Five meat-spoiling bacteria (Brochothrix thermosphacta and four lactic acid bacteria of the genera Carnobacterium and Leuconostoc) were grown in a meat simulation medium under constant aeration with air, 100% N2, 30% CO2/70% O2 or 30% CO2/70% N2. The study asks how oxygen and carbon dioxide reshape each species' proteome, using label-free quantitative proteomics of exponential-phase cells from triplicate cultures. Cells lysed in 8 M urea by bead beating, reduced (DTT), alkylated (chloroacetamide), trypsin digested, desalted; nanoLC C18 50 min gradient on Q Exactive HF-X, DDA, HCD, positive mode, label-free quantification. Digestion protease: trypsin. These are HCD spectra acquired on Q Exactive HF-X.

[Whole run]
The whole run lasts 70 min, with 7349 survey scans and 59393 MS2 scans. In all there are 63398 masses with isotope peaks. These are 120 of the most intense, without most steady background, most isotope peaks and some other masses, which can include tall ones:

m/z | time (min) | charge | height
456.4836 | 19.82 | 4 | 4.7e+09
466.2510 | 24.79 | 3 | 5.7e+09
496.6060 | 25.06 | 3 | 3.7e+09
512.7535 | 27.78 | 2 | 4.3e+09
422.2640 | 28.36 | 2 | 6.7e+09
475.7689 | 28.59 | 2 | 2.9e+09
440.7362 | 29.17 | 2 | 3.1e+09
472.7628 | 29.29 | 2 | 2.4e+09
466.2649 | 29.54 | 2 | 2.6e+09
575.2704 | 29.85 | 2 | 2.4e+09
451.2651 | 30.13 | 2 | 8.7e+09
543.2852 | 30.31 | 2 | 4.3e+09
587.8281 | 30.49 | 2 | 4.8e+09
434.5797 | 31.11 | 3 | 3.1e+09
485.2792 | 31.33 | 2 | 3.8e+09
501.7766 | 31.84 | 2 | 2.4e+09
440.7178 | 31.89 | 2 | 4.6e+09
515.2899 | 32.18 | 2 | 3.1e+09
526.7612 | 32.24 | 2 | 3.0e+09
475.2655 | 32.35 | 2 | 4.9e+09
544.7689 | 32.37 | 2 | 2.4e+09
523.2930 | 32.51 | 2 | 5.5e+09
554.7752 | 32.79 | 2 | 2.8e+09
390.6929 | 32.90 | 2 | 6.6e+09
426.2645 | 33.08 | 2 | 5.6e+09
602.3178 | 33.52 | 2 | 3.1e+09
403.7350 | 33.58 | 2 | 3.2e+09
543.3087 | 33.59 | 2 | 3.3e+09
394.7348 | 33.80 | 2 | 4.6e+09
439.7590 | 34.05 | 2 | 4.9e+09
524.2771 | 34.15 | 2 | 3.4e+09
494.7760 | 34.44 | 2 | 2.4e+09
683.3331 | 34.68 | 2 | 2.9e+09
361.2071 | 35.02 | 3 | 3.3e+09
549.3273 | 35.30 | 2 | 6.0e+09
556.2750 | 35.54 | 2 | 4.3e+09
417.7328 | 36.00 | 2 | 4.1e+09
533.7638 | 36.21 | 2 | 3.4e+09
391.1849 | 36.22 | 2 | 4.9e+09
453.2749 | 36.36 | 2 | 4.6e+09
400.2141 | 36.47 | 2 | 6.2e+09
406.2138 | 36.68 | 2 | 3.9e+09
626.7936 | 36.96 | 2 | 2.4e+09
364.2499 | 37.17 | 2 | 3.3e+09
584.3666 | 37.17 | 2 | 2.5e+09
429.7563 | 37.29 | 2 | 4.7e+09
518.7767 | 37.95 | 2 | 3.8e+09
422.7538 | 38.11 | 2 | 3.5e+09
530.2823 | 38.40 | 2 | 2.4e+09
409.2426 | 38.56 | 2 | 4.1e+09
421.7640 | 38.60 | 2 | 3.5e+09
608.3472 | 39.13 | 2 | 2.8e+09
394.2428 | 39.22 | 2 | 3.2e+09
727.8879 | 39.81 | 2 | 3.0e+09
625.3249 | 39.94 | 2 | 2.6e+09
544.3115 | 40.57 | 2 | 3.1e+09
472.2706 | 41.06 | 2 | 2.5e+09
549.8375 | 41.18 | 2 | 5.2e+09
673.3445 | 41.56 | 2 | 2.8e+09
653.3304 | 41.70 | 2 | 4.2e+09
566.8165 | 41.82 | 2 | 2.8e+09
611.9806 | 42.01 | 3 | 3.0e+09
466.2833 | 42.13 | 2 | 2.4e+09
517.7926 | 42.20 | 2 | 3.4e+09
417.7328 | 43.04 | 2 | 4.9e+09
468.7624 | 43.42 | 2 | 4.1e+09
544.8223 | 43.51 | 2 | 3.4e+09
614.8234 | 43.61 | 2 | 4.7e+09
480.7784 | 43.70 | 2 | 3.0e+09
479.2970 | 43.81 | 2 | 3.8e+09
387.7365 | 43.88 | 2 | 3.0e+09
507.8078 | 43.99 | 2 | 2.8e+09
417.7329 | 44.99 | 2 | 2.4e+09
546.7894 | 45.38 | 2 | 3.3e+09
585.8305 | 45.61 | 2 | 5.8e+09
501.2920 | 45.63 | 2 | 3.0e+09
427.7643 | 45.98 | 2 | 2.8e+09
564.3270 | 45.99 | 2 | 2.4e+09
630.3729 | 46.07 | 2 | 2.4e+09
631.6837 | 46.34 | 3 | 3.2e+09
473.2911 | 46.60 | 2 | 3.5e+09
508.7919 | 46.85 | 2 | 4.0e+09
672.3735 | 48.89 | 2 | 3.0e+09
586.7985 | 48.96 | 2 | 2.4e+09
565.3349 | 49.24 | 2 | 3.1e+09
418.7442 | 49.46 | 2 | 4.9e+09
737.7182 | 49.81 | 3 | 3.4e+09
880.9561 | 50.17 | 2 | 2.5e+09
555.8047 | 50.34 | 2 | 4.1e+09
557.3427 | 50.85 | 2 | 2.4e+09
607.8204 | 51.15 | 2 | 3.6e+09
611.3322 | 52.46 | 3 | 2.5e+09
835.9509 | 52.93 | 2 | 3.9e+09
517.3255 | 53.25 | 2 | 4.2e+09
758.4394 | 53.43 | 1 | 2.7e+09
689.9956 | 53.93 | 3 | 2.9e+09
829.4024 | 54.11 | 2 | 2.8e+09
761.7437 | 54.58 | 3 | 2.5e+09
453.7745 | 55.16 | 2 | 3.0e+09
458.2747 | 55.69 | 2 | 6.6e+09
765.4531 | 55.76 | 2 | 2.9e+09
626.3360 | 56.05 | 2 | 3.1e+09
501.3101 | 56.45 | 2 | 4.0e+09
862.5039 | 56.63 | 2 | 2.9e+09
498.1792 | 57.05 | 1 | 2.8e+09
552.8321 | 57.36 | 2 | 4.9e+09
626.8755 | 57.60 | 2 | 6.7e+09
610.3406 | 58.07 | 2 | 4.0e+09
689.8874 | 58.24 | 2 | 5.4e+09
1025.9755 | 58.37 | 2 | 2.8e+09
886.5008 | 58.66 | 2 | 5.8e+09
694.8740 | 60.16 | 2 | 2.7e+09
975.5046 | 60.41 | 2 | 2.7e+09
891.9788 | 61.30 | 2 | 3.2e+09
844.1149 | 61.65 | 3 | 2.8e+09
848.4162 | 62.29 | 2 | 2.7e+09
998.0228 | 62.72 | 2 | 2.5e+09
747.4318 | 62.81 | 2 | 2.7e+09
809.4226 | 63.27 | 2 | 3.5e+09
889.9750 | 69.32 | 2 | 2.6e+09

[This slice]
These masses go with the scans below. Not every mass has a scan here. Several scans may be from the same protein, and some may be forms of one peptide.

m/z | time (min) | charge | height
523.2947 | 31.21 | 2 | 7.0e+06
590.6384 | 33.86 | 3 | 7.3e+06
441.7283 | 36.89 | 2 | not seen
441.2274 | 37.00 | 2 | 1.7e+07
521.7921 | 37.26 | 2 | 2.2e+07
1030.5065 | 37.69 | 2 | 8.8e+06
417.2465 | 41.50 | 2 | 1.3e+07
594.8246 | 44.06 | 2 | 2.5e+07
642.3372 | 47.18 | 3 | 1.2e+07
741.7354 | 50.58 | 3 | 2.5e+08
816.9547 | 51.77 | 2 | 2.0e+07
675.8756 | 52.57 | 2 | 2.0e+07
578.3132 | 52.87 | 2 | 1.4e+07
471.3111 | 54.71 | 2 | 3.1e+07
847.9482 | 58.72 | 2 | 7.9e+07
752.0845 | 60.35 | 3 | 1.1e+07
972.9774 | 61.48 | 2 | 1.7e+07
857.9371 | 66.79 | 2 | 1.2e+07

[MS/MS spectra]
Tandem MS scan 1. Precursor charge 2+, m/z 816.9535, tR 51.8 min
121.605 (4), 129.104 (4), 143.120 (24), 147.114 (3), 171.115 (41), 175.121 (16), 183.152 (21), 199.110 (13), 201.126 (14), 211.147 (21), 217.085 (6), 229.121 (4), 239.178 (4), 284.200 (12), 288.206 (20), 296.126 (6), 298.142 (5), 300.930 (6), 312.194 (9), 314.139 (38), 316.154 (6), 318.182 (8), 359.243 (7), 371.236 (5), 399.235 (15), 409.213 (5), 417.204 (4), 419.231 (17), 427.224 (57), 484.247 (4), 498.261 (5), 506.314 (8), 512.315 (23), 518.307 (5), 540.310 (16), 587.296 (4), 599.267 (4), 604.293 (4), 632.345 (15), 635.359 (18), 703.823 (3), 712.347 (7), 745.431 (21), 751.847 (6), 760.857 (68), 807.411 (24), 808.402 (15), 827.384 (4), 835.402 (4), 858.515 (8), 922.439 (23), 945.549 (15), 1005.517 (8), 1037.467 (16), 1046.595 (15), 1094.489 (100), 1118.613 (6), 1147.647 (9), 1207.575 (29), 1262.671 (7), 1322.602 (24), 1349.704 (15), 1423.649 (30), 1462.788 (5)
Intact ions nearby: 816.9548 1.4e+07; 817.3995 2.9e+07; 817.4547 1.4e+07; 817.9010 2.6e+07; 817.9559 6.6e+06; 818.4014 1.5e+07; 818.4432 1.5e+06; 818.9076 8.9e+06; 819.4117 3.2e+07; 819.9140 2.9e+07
Marked peaks: 147.11 [y1 +K]; 318.18 [y3 +GN]; 419.23 [y4 +T]; 518.31 [y5 +V]; 632.35 [y6 +N]; 745.43 [y7 +L]; 858.52 [y8 +I]; 945.55 [y9 +S]; 1046.60 [y10 +T]; 1147.65 [y11 +T]; 1262.67 [y12 +D]; 1349.70 [y13 +S]; 1462.79 [y14 +L]; 171.12 [b2 +AV]; 284.20 [b3 +L]; 371.24 [b4 +S]; 129.10 [y1-H2O]; 143.12 [a2]
Assignment: AVLSDTTSILNVTGNK (prob. 99%)
Probable co-eluting peptide: DISTVLGISYTHAEK (2+, m/z 817.43): 229.12 [b2]; 316.15 [b3]; 417.20 [b4]; 835.40 [y7]; 1005.52 [y9]

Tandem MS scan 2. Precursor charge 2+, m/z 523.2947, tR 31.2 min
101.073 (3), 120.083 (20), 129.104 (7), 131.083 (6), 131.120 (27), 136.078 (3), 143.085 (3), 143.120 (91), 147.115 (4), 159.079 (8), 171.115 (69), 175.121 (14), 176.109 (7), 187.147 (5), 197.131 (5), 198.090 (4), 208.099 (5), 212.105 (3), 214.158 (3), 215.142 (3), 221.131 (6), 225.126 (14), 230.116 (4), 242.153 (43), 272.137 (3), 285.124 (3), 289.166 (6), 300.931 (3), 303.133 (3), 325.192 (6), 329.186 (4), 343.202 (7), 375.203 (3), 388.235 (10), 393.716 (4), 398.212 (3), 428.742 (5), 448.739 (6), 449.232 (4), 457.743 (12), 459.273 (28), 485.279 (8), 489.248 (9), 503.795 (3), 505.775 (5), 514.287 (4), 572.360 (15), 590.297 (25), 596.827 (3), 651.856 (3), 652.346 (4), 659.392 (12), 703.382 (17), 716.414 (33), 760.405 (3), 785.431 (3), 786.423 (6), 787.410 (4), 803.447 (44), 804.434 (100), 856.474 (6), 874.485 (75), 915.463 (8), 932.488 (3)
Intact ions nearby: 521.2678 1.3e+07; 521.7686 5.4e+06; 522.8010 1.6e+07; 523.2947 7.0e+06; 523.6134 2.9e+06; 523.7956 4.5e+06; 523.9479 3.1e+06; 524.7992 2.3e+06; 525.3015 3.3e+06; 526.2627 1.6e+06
Marked peaks: 175.12 [y1 +R]; 375.20 [y3 +AE]; 489.25 [y4 +N]; 590.30 [y5 +T]; 703.38 [y6 +L]; 804.43 [y7 +T]; 932.49 [y8 +Q]; 242.15 [b2 +LQ]; 343.20 [b3 +T]; 786.42 [y7-H2O]; 787.41 [y7-NH3]; 393.72 [y7-H2O^2+]; 915.46 [y8-NH3]; 457.74 [y8-H2O^2+]; 225.13 [b2-NH3]; 325.19 [b3-H2O]; 214.16 [a2]; 514.29 [precursor-H2O^2+]; 329.19 [internal LTN]; 101.07 [Q immonium]
Assignment: LQTLTNAER (prob. 99%)

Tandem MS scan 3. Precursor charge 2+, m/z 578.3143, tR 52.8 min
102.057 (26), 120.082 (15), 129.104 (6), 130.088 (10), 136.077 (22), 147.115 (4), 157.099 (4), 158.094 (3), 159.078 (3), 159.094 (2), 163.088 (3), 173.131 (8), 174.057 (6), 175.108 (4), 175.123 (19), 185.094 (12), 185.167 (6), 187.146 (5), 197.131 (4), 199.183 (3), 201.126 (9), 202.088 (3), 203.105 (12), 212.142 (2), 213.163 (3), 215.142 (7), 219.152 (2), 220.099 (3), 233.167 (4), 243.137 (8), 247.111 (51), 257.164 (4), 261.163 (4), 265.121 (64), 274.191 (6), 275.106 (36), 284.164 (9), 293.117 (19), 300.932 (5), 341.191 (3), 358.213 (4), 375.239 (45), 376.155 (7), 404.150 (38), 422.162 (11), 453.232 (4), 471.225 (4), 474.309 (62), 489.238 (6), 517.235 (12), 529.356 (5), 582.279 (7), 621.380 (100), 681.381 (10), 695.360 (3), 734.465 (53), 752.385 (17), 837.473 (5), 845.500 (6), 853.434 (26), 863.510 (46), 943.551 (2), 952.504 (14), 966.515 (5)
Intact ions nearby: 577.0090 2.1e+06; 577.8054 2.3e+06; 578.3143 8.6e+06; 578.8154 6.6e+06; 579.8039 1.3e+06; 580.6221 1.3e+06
Marked peaks: 175.12 [y1 +R]; 274.19 [y2 +V]; 375.24 [y3 +T]; 474.31 [y4 +V]; 621.38 [y5 +F]; 734.47 [y6 +L]; 863.51 [y7 +E]; 293.12 [b2 +EY]; 422.16 [b3 +E]; 158.09 [y1-NH3]; 257.16 [y2-NH3]; 358.21 [y3-NH3]; 845.50 [y7-H2O]; 275.11 [b2-H2O]; 404.15 [b3-H2O]; 517.24 [b4-H2O]; 102.06 [a1]; 265.12 [a2]; 173.13 [internal VT-CO]; 201.13 [internal VT]; 215.14 [internal EL-CO]; 233.17 [internal LF-CO]; 243.14 [internal EL]; 261.16 [internal LF]; 120.08 [F immonium]; 136.08 [Y immonium]
Assignment: EYELFVTVR (prob. 99%)

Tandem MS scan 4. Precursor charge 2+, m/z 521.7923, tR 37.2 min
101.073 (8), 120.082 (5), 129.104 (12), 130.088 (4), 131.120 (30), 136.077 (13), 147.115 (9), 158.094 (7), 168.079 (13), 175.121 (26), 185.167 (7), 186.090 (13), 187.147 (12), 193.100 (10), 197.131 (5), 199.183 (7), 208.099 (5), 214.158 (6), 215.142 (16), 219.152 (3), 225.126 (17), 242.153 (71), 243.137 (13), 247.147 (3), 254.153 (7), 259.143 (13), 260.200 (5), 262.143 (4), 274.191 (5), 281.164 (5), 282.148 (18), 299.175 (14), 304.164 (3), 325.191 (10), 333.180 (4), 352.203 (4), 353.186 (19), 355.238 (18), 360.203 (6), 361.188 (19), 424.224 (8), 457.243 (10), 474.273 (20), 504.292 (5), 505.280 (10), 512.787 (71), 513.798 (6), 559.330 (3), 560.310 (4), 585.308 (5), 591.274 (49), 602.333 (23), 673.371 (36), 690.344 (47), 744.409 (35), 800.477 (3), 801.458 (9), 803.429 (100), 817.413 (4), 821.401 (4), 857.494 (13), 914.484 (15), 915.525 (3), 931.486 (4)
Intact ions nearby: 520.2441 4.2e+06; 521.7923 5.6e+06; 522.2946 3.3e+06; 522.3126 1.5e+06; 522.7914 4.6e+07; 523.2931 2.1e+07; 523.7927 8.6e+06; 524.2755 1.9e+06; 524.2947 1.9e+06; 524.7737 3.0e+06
Marked peaks: 175.12 [y1 +R]; 304.16 [y2 +E]; 361.19 [y3 +G]; 474.27 [y4 +L]; 602.33 [y5 +Q]; 673.37 [y6 +A]; 744.41 [y7 +A]; 857.49 [y8 +L]; 186.09 [b2 +QG]; 299.18 [b3 +L]; 457.24 [y4-NH3]; 585.31 [y5-NH3]; 168.08 [b2-H2O]; 281.16 [b3-H2O]; 282.15 [b3-NH3]; 352.20 [b4-H2O]; 353.19 [b4-NH3]; 424.22 [b5-NH3]; 101.07 [a1]; 158.09 [a2]; 512.79 [precursor-H2O^2+]; 242.15 [internal GLA]
Assignment: QGLAAQLGER (prob. 99%)

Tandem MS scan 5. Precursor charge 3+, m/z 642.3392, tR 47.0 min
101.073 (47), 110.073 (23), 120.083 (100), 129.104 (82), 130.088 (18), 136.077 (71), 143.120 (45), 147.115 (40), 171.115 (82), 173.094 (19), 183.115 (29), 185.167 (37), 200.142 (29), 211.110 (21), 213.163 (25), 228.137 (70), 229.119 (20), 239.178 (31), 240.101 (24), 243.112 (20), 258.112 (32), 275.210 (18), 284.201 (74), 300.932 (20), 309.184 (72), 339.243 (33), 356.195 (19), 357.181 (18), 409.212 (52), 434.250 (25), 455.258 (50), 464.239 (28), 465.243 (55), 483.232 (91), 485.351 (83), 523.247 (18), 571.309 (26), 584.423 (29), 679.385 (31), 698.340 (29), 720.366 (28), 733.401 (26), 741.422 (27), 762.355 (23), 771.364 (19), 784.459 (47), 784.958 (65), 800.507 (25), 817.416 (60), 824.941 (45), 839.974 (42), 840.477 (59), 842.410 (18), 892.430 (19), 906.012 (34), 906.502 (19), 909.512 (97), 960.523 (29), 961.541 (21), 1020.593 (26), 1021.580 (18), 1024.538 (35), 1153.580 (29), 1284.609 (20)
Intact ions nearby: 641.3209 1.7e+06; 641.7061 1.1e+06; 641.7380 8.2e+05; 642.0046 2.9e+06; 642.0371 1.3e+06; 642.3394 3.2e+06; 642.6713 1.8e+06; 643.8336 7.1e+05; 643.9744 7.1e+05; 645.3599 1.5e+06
Marked peaks: 147.12 [y1 +K]; 434.25 [y4 +GMV]; 571.31 [y5 +H]; 741.42 [y7 +VA]; 909.51 [y9 +PA]; 455.26 [y9^2+]; 1024.54 [y10 +D]; 1153.58 [y11 +E]; 771.36 [y14^2+ +EQM]; 171.12 [b2 +VA]; 284.20 [b3 +I]; 129.10 [y1-H2O]; 130.09 [y1-NH3]; 762.36 [y14-H2O^2+]; 143.12 [a2]; 357.18 [internal VEQ]; 101.07 [Q immonium]; 110.07 [H immonium]
Assignment: VAIVEQMEDPAVAHGMVK via the M+1 peak (prob. 99%)

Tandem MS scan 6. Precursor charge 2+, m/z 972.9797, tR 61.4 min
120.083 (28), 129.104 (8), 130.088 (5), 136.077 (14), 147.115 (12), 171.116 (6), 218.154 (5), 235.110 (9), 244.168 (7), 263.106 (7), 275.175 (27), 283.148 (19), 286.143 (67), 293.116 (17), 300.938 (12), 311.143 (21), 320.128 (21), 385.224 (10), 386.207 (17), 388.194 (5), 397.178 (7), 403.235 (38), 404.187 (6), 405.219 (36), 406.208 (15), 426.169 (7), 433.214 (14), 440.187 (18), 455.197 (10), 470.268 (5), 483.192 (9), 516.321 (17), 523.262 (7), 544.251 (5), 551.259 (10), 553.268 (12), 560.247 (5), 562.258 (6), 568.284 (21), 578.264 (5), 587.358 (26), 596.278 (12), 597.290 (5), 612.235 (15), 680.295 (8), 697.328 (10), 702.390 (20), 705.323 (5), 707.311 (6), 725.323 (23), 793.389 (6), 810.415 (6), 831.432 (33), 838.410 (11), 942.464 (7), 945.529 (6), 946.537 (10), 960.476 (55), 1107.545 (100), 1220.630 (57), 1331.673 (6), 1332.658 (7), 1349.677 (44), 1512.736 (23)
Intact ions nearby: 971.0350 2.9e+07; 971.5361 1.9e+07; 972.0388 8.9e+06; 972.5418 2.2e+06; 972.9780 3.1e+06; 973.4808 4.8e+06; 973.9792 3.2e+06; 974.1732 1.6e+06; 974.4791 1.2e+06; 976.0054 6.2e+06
Marked peaks: 147.12 [y1 +K]; 218.15 [y2 +A]; 275.18 [y3 +G]; 403.24 [y4 +Q]; 516.32 [y5 +I]; 587.36 [y6 +A]; 702.39 [y7 +D]; 831.43 [y8 +E]; 960.48 [y9 +E]; 1107.55 [y10 +F]; 1220.63 [y11 +L]; 1349.68 [y12 +E]; 1512.74 [y13 +Y]; 171.12 [b2 +LG]; 286.14 [b3 +D]; 433.21 [b4 +F]; 596.28 [b5 +Y]; 725.32 [b6 +E]; 838.41 [b7 +L]; 129.10 [y1-H2O]; 130.09 [y1-NH3]; 385.22 [y4-H2O]; 386.21 [y4-NH3]; 942.46 [y9-H2O]; 1331.67 [y12-H2O]; 1332.66 [y12-NH3]; 578.26 [b5-H2O]; 707.31 [b6-H2O]; 405.22 [a4]; 568.28 [a5]; 697.33 [a6]; 810.42 [a7]; 235.11 [internal DF-CO]; 263.11 [internal DF]; 283.15 [internal FY-CO]; 293.12 [internal YE]; 311.14 [internal FY]; 320.13 [internal GDF]; 426.17 [internal DFY]; 440.19 [internal FYE]; 483.19 [internal GDFY]; 120.08 [F immonium]; 136.08 [Y immonium]
Assignment: LGDFYELFEEDAIQGAK (prob. 99%)

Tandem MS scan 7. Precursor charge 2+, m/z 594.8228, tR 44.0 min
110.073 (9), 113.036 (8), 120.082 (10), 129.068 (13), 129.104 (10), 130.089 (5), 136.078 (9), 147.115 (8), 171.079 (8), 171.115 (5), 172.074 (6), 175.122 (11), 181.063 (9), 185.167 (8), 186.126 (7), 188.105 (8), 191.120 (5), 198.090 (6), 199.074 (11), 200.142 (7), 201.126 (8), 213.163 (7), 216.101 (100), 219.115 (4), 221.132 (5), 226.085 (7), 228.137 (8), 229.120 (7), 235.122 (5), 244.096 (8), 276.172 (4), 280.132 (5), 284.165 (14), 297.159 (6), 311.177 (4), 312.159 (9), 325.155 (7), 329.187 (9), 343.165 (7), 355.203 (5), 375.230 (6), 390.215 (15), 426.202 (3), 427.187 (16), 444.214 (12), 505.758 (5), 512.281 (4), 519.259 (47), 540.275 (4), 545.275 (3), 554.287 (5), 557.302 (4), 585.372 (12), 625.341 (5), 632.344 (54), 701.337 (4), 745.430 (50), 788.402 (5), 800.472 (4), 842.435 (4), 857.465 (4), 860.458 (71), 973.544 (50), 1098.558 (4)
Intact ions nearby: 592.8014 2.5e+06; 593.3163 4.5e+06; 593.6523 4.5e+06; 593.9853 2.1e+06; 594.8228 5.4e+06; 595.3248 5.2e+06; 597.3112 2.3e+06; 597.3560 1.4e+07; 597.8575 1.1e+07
Marked peaks: 175.12 [y1 +R]; 276.17 [y2 +T]; 390.22 [y3 +N]; 519.26 [y4 +E]; 632.34 [y5 +I]; 745.43 [y6 +L]; 860.46 [y7 +D]; 973.54 [y8 +L]; 216.10 [b2 +TN]; 329.19 [b3 +L]; 444.21 [b4 +D]; 557.30 [b5 +L]; 198.09 [b2-H2O]; 199.07 [b2-NH3]; 311.18 [b3-H2O]; 312.16 [b3-NH3]; 426.20 [b4-H2O]; 427.19 [b4-NH3]; 540.28 [b5-NH3]; 188.11 [a2]; 200.14 [internal NL-CO]; 201.13 [internal LD-CO]; 226.09 [internal EN-H2O]; 228.14 [internal NL]; 229.12 [internal LD]; 244.10 [internal EN]; 343.17 [internal NLD]
Assignment: TNLDLIENTR (prob. 99%)

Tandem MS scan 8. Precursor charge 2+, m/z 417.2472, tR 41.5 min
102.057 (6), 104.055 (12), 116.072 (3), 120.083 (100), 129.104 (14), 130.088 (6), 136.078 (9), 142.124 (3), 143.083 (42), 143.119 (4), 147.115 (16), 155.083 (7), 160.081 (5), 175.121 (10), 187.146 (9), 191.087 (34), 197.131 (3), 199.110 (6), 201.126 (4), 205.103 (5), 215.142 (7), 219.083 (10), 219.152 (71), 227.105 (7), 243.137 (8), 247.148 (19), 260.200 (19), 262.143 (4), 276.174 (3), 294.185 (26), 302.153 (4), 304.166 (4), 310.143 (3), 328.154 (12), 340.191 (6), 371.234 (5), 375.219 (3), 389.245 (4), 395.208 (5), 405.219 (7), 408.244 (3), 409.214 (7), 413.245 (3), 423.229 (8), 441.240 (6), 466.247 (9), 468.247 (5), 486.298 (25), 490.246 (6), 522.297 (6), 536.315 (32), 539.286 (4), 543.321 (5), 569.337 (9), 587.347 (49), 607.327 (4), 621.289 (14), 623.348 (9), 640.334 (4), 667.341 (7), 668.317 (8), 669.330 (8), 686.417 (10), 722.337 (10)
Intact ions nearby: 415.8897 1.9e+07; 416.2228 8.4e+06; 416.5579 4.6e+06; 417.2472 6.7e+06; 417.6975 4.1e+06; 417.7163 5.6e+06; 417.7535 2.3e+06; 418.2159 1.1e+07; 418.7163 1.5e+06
Marked peaks: 147.12 [y1 +K]; 260.20 [y2 +L]; 389.25 [y3 +E]; 486.30 [y4 +P]; 587.35 [y5 +T]; 686.42 [y6 +V]; 247.15 [b2 +FV]; 129.10 [y1-H2O]; 130.09 [y1-NH3]; 371.23 [y3-H2O]; 569.34 [y5-H2O]; 219.15 [a2]; 408.24 [precursor-H2O^2+]; 199.11 [internal TP]; 201.13 [internal VT]; 215.14 [internal EL-CO]; 227.11 [internal PE]; 243.14 [internal EL]; 310.14 [internal TPE-H2O]; 328.15 [internal TPE]; 340.19 [internal PEL]; 441.24 [internal TPEL]; 102.06 [E immonium]; 120.08 [F immonium]
Assignment: FVTPELK (prob. 99%)

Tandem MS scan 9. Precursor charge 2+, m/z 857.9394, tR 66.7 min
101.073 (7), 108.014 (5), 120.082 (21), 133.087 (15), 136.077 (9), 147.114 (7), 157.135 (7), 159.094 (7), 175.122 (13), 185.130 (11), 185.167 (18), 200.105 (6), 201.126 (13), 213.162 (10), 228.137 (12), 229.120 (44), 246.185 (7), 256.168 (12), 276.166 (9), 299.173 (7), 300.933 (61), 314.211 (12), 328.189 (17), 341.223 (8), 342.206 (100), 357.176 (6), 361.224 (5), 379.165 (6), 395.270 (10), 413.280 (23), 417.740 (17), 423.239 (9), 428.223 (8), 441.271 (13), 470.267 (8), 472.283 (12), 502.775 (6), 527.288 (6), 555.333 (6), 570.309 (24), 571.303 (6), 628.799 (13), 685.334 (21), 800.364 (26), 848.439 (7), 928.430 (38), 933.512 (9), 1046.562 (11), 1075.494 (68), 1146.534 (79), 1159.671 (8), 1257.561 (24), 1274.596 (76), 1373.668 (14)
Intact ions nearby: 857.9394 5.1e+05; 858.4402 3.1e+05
Marked peaks: 175.12 [y1 +R]; 276.17 [y2 +T]; 423.24 [y3 +F]; 570.31 [y4 +F]; 685.33 [y5 +D]; 800.36 [y6 +D]; 928.43 [y7 +Q]; 1075.49 [y8 +F]; 1146.53 [y9 +A]; 1274.60 [y10 +Q]; 1373.67 [y11 +V]; 229.12 [b2 +LD]; 342.21 [b3 +L]; 441.27 [b4 +V]; 1257.56 [y10-NH3]; 628.80 [y10-H2O^2+]; 201.13 [a2]; 314.21 [a3]; 413.28 [a4]; 185.17 [internal LV-CO]; 200.11 [internal QA]; 213.16 [internal LV]; 228.14 [internal VQ]; 299.17 [internal VQA]; 328.19 [internal DLV]; 341.22 [internal LVQ]; 101.07 [Q immonium]; 120.08 [F immonium]
Assignment: LDLVQAFQDDFFTR (prob. 99%)

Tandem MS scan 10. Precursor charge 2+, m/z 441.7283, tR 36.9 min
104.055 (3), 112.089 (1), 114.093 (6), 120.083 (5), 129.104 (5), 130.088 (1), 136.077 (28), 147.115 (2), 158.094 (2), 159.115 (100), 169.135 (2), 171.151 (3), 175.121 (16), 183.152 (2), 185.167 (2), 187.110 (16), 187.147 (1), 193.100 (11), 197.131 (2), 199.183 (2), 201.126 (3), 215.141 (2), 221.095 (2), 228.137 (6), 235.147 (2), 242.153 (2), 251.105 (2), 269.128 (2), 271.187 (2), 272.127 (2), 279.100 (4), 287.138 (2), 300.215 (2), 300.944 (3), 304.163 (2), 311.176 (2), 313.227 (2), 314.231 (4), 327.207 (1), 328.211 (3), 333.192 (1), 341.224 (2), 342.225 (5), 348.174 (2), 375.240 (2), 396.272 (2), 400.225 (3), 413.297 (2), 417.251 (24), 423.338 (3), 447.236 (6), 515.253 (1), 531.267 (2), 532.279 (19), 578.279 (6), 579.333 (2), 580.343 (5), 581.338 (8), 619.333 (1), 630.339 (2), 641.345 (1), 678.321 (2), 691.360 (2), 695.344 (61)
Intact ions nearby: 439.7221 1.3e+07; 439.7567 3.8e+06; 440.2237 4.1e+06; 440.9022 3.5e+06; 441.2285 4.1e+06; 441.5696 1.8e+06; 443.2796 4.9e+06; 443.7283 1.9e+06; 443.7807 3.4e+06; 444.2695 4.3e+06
Marked peaks: 175.12 [y1 +R]; 304.16 [y2 +E]; 417.25 [y3 +L]; 532.28 [y4 +D]; 695.34 [y5 +Y]; 348.17 [y5^2+]; 187.11 [b2 +SV]; 158.09 [y1-NH3]; 287.14 [y2-NH3]; 400.23 [y3-NH3]; 515.25 [y4-NH3]; 678.32 [y5-NH3]; 159.12 [a2]; 251.11 [internal YD-CO]; 279.10 [internal YD]; 112.09 [R-NH3 immonium]; 136.08 [Y immonium]
Assignment: SVYDLER via the M+1 peak (prob. 99%)

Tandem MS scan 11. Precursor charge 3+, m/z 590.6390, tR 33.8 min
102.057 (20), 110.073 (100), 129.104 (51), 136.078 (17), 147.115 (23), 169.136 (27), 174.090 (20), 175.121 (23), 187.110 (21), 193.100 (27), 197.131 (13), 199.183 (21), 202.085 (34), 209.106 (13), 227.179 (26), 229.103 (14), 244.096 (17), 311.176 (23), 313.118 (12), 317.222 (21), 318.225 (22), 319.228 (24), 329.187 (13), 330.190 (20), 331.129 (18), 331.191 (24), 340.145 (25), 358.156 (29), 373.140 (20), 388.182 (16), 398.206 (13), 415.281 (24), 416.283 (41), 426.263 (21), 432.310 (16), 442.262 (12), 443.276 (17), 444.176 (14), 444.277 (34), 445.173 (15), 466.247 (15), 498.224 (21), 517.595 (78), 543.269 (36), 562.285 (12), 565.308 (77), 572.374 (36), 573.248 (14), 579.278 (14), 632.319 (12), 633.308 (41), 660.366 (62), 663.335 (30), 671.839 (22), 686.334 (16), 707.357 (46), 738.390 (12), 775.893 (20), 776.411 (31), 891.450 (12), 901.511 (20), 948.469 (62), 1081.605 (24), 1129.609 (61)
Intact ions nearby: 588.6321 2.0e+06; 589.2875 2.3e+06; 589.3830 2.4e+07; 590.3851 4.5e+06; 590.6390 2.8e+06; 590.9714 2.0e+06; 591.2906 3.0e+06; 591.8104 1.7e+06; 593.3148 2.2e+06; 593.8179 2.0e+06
Marked peaks: 147.12 [y1 +K]; 660.37 [y6]; 901.51 [y9 +AGI]; 1129.61 [y11 +PM]; 565.31 [y11^2+]; 202.09 [b2 +NS]; 331.13 [b3 +E]; 445.17 [b4 +N]; 129.10 [y1-H2O]; 313.12 [b3-H2O]; 174.09 [a2]; 311.18 [internal NPV]; 102.06 [E immonium]; 110.07 [H immonium]
Assignment: NSENPVPMAGIPHHAAK (prob. 90%)
Probable co-eluting peptide: GYHASGLHGDLTQQMR (3+, m/z 590.96): 175.12 [y1]; 358.16 [b3]; 562.29 [y4]; 573.25 [b6]; 663.34 [y5]; 686.33 [b7]; 891.45 [y7]; 948.47 [y8]

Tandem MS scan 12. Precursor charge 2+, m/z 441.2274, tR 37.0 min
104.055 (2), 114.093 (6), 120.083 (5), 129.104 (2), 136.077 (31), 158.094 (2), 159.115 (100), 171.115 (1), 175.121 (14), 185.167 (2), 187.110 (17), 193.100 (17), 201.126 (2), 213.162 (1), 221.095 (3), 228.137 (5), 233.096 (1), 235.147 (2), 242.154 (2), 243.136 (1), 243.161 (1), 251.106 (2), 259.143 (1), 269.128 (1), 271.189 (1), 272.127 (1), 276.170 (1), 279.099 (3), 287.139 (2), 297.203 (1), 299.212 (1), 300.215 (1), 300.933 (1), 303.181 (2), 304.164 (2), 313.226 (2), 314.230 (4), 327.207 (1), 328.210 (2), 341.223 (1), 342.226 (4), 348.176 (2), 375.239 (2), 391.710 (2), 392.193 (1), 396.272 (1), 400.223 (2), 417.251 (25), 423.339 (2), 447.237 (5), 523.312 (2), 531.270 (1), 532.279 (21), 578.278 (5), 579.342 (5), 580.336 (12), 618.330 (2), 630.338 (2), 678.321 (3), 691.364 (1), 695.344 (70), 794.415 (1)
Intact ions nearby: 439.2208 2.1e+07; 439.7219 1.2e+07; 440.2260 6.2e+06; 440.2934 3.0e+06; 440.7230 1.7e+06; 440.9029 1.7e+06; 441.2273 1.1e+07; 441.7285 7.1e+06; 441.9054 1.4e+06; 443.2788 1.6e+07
Marked peaks: 175.12 [y1 +R]; 304.16 [y2 +E]; 417.25 [y3 +L]; 532.28 [y4 +D]; 695.34 [y5 +Y]; 348.18 [y5^2+]; 794.42 [y6 +V]; 187.11 [b2 +SV]; 158.09 [y1-NH3]; 287.14 [y2-NH3]; 400.22 [y3-NH3]; 678.32 [y5-NH3]; 159.12 [a2]; 243.14 [internal LE]; 251.11 [internal YD-CO]; 279.10 [internal YD]; 136.08 [Y immonium]
Assignment: SVYDLER (prob. 99%)
Probable co-eluting peptide: MKDGVVIMNASR (3+, m/z 440.90): 447.24 [y4]; 531.27 [b5]; 578.28 [y5]; 630.34 [b6]; 691.36 [y6]

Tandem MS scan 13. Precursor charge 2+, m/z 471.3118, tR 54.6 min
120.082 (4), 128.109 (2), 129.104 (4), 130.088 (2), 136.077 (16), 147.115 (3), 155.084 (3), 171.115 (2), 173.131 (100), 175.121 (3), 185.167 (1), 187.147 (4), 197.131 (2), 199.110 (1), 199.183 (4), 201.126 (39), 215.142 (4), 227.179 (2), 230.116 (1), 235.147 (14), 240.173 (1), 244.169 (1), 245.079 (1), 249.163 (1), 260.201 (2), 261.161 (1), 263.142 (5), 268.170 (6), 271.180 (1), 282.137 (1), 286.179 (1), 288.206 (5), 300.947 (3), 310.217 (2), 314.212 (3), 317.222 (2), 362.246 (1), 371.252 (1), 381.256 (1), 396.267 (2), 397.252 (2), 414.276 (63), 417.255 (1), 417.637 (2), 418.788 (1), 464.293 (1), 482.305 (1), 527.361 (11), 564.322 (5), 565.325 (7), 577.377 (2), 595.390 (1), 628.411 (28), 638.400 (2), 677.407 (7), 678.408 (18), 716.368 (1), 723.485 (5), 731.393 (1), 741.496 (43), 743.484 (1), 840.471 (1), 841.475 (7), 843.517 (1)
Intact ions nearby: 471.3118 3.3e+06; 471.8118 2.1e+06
Marked peaks: 147.12 [y1 +K]; 260.20 [y2 +I]; 317.22 [y3 +G]; 414.28 [y4 +P]; 527.36 [y5 +I]; 628.41 [y6 +T]; 741.50 [y7 +L]; 371.25 [y7^2+]; 201.13 [b2 +SL]; 314.21 [b3 +L]; 129.10 [y1-H2O]; 130.09 [y1-NH3]; 396.27 [y4-H2O]; 723.49 [y7-H2O]; 362.25 [y7-H2O^2+]; 418.79 [y8-H2O^2+]; 397.25 [b4-H2O]; 173.13 [a2]; 155.08 [internal PG]; 171.12 [internal GI]; 187.15 [internal LT-CO]; 197.13 [internal LT-H2O]; 199.18 [internal LL-CO]; 215.14 [internal LT]; 227.18 [internal LL]; 268.17 [internal IPG]; 381.26 [internal IPGI]
Assignment: SLLTIPGIK (prob. 99%)

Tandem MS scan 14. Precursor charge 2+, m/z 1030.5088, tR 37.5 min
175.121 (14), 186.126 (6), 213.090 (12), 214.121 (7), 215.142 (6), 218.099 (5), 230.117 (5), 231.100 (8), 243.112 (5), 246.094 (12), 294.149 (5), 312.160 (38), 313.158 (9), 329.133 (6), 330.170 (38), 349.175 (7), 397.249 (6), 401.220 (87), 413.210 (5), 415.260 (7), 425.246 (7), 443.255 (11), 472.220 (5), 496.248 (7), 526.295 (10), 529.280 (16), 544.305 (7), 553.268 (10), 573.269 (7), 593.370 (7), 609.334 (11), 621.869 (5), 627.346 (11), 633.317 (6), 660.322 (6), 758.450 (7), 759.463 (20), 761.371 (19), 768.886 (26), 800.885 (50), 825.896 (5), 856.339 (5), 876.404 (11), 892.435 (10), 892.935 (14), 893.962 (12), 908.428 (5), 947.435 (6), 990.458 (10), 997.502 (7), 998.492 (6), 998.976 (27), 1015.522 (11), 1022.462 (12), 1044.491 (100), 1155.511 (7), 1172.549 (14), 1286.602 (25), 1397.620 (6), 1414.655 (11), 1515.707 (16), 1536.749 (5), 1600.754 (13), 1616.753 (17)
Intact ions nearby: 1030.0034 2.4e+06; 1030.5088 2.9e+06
Marked peaks: 175.12 [y1 +R]; 401.22 [y3 +PE]; 529.28 [y4 +Q]; 660.32 [y5 +M]; 761.37 [y6 +T]; 876.40 [y7 +D]; 947.44 [y8 +A]; 1044.49 [y9 +P]; 1172.55 [y10 +Q]; 1286.60 [y11 +N]; 1414.66 [y12 +Q]; 1515.71 [y13 +T]; 1616.75 [y14 +T]; 231.10 [b2 +ET]; 330.17 [b3 +V]; 443.26 [b4 +I]; 544.31 [b5 +T]; 1015.52 [b9]; 1397.62 [y12-NH3]; 213.09 [b2-H2O]; 312.16 [b3-H2O]; 425.25 [b4-H2O]; 526.30 [b5-H2O]; 627.35 [b6-H2O]; 997.50 [b9-H2O]; 998.49 [b9-NH3]; 415.26 [a4]; 215.14 [internal IT]; 230.12 [internal TQ]; 243.11 [internal QN]; 472.22 [internal TQNQ]
Assignment: ETVITTQNQPADTMQPER via the M+1 peak (prob. 99%)

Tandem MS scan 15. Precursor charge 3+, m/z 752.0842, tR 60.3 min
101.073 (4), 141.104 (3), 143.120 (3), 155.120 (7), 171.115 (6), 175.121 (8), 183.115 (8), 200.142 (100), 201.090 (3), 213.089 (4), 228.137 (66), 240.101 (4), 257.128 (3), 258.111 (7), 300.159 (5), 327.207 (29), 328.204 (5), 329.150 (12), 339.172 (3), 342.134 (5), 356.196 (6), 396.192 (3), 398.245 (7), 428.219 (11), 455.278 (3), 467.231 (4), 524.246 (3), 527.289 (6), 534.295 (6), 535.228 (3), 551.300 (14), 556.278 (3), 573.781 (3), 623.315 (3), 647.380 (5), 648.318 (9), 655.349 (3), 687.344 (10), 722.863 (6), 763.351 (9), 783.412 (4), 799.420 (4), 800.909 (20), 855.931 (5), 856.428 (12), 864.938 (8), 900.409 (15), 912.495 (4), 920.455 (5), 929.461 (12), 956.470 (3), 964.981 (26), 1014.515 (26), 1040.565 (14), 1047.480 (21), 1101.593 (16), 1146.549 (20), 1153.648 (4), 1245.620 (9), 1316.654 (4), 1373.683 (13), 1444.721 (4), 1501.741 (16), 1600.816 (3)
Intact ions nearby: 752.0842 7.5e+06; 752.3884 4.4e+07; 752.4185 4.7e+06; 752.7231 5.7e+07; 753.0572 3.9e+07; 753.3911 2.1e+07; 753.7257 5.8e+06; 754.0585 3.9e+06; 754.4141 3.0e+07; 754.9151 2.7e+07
Marked peaks: 534.30 [y5]; 647.38 [y6 +I]; 1101.59 [y10]; 551.30 [y10^2+]; 799.42 [b8]; 1040.57 [b11 +LAG]; 1153.65 [b12 +L]
Assignment: SYGIHVAALAGLPDELITNATK (prob. 90%)

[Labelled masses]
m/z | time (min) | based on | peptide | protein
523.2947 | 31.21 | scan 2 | LQTLTNAER | mutS
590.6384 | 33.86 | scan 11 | NSENPVPMAGIPHHAAK | mutS
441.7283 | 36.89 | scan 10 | SVYDLER via the M+1 peak | mutS
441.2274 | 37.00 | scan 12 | SVYDLER | mutS
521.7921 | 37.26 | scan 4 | QGLAAQLGER | mutS
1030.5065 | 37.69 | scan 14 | ETVITTQNQPADTMQPER via the M+1 peak | mutS
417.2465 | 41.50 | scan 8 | FVTPELK | mutS
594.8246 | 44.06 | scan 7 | TNLDLIENTR | mutS
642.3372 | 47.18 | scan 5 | VAIVEQMEDPAVAHGMVK via the M+1 peak | mutS
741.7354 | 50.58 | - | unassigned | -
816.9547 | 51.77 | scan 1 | AVLSDTTSILNVTGNK | mutS
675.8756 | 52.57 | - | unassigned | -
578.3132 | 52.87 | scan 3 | EYELFVTVR | mutS
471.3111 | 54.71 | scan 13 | SLLTIPGIK | mutS
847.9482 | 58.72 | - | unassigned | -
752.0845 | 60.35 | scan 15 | SYGIHVAALAGLPDELITNATK | mutS
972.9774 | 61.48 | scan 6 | LGDFYELFEEDAIQGAK | mutS
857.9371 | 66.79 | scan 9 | LDLVQAFQDDFFTR | mutS

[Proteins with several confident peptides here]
- Scans 1, 2, 3, 4, 5, 6, 7, 8, 9, 10, 11, 12, 13, 14 and 15: 14 peptides of DNA mismatch repair protein MutS (mutS, A0AB35FYH3). These scans cover residues 29-45, 57-73, 86-103, 186-195, 265-274, 316-329, 338-344, 365-389, 486-501, 518-526, 766-787 and 796-813 of its 864 residues.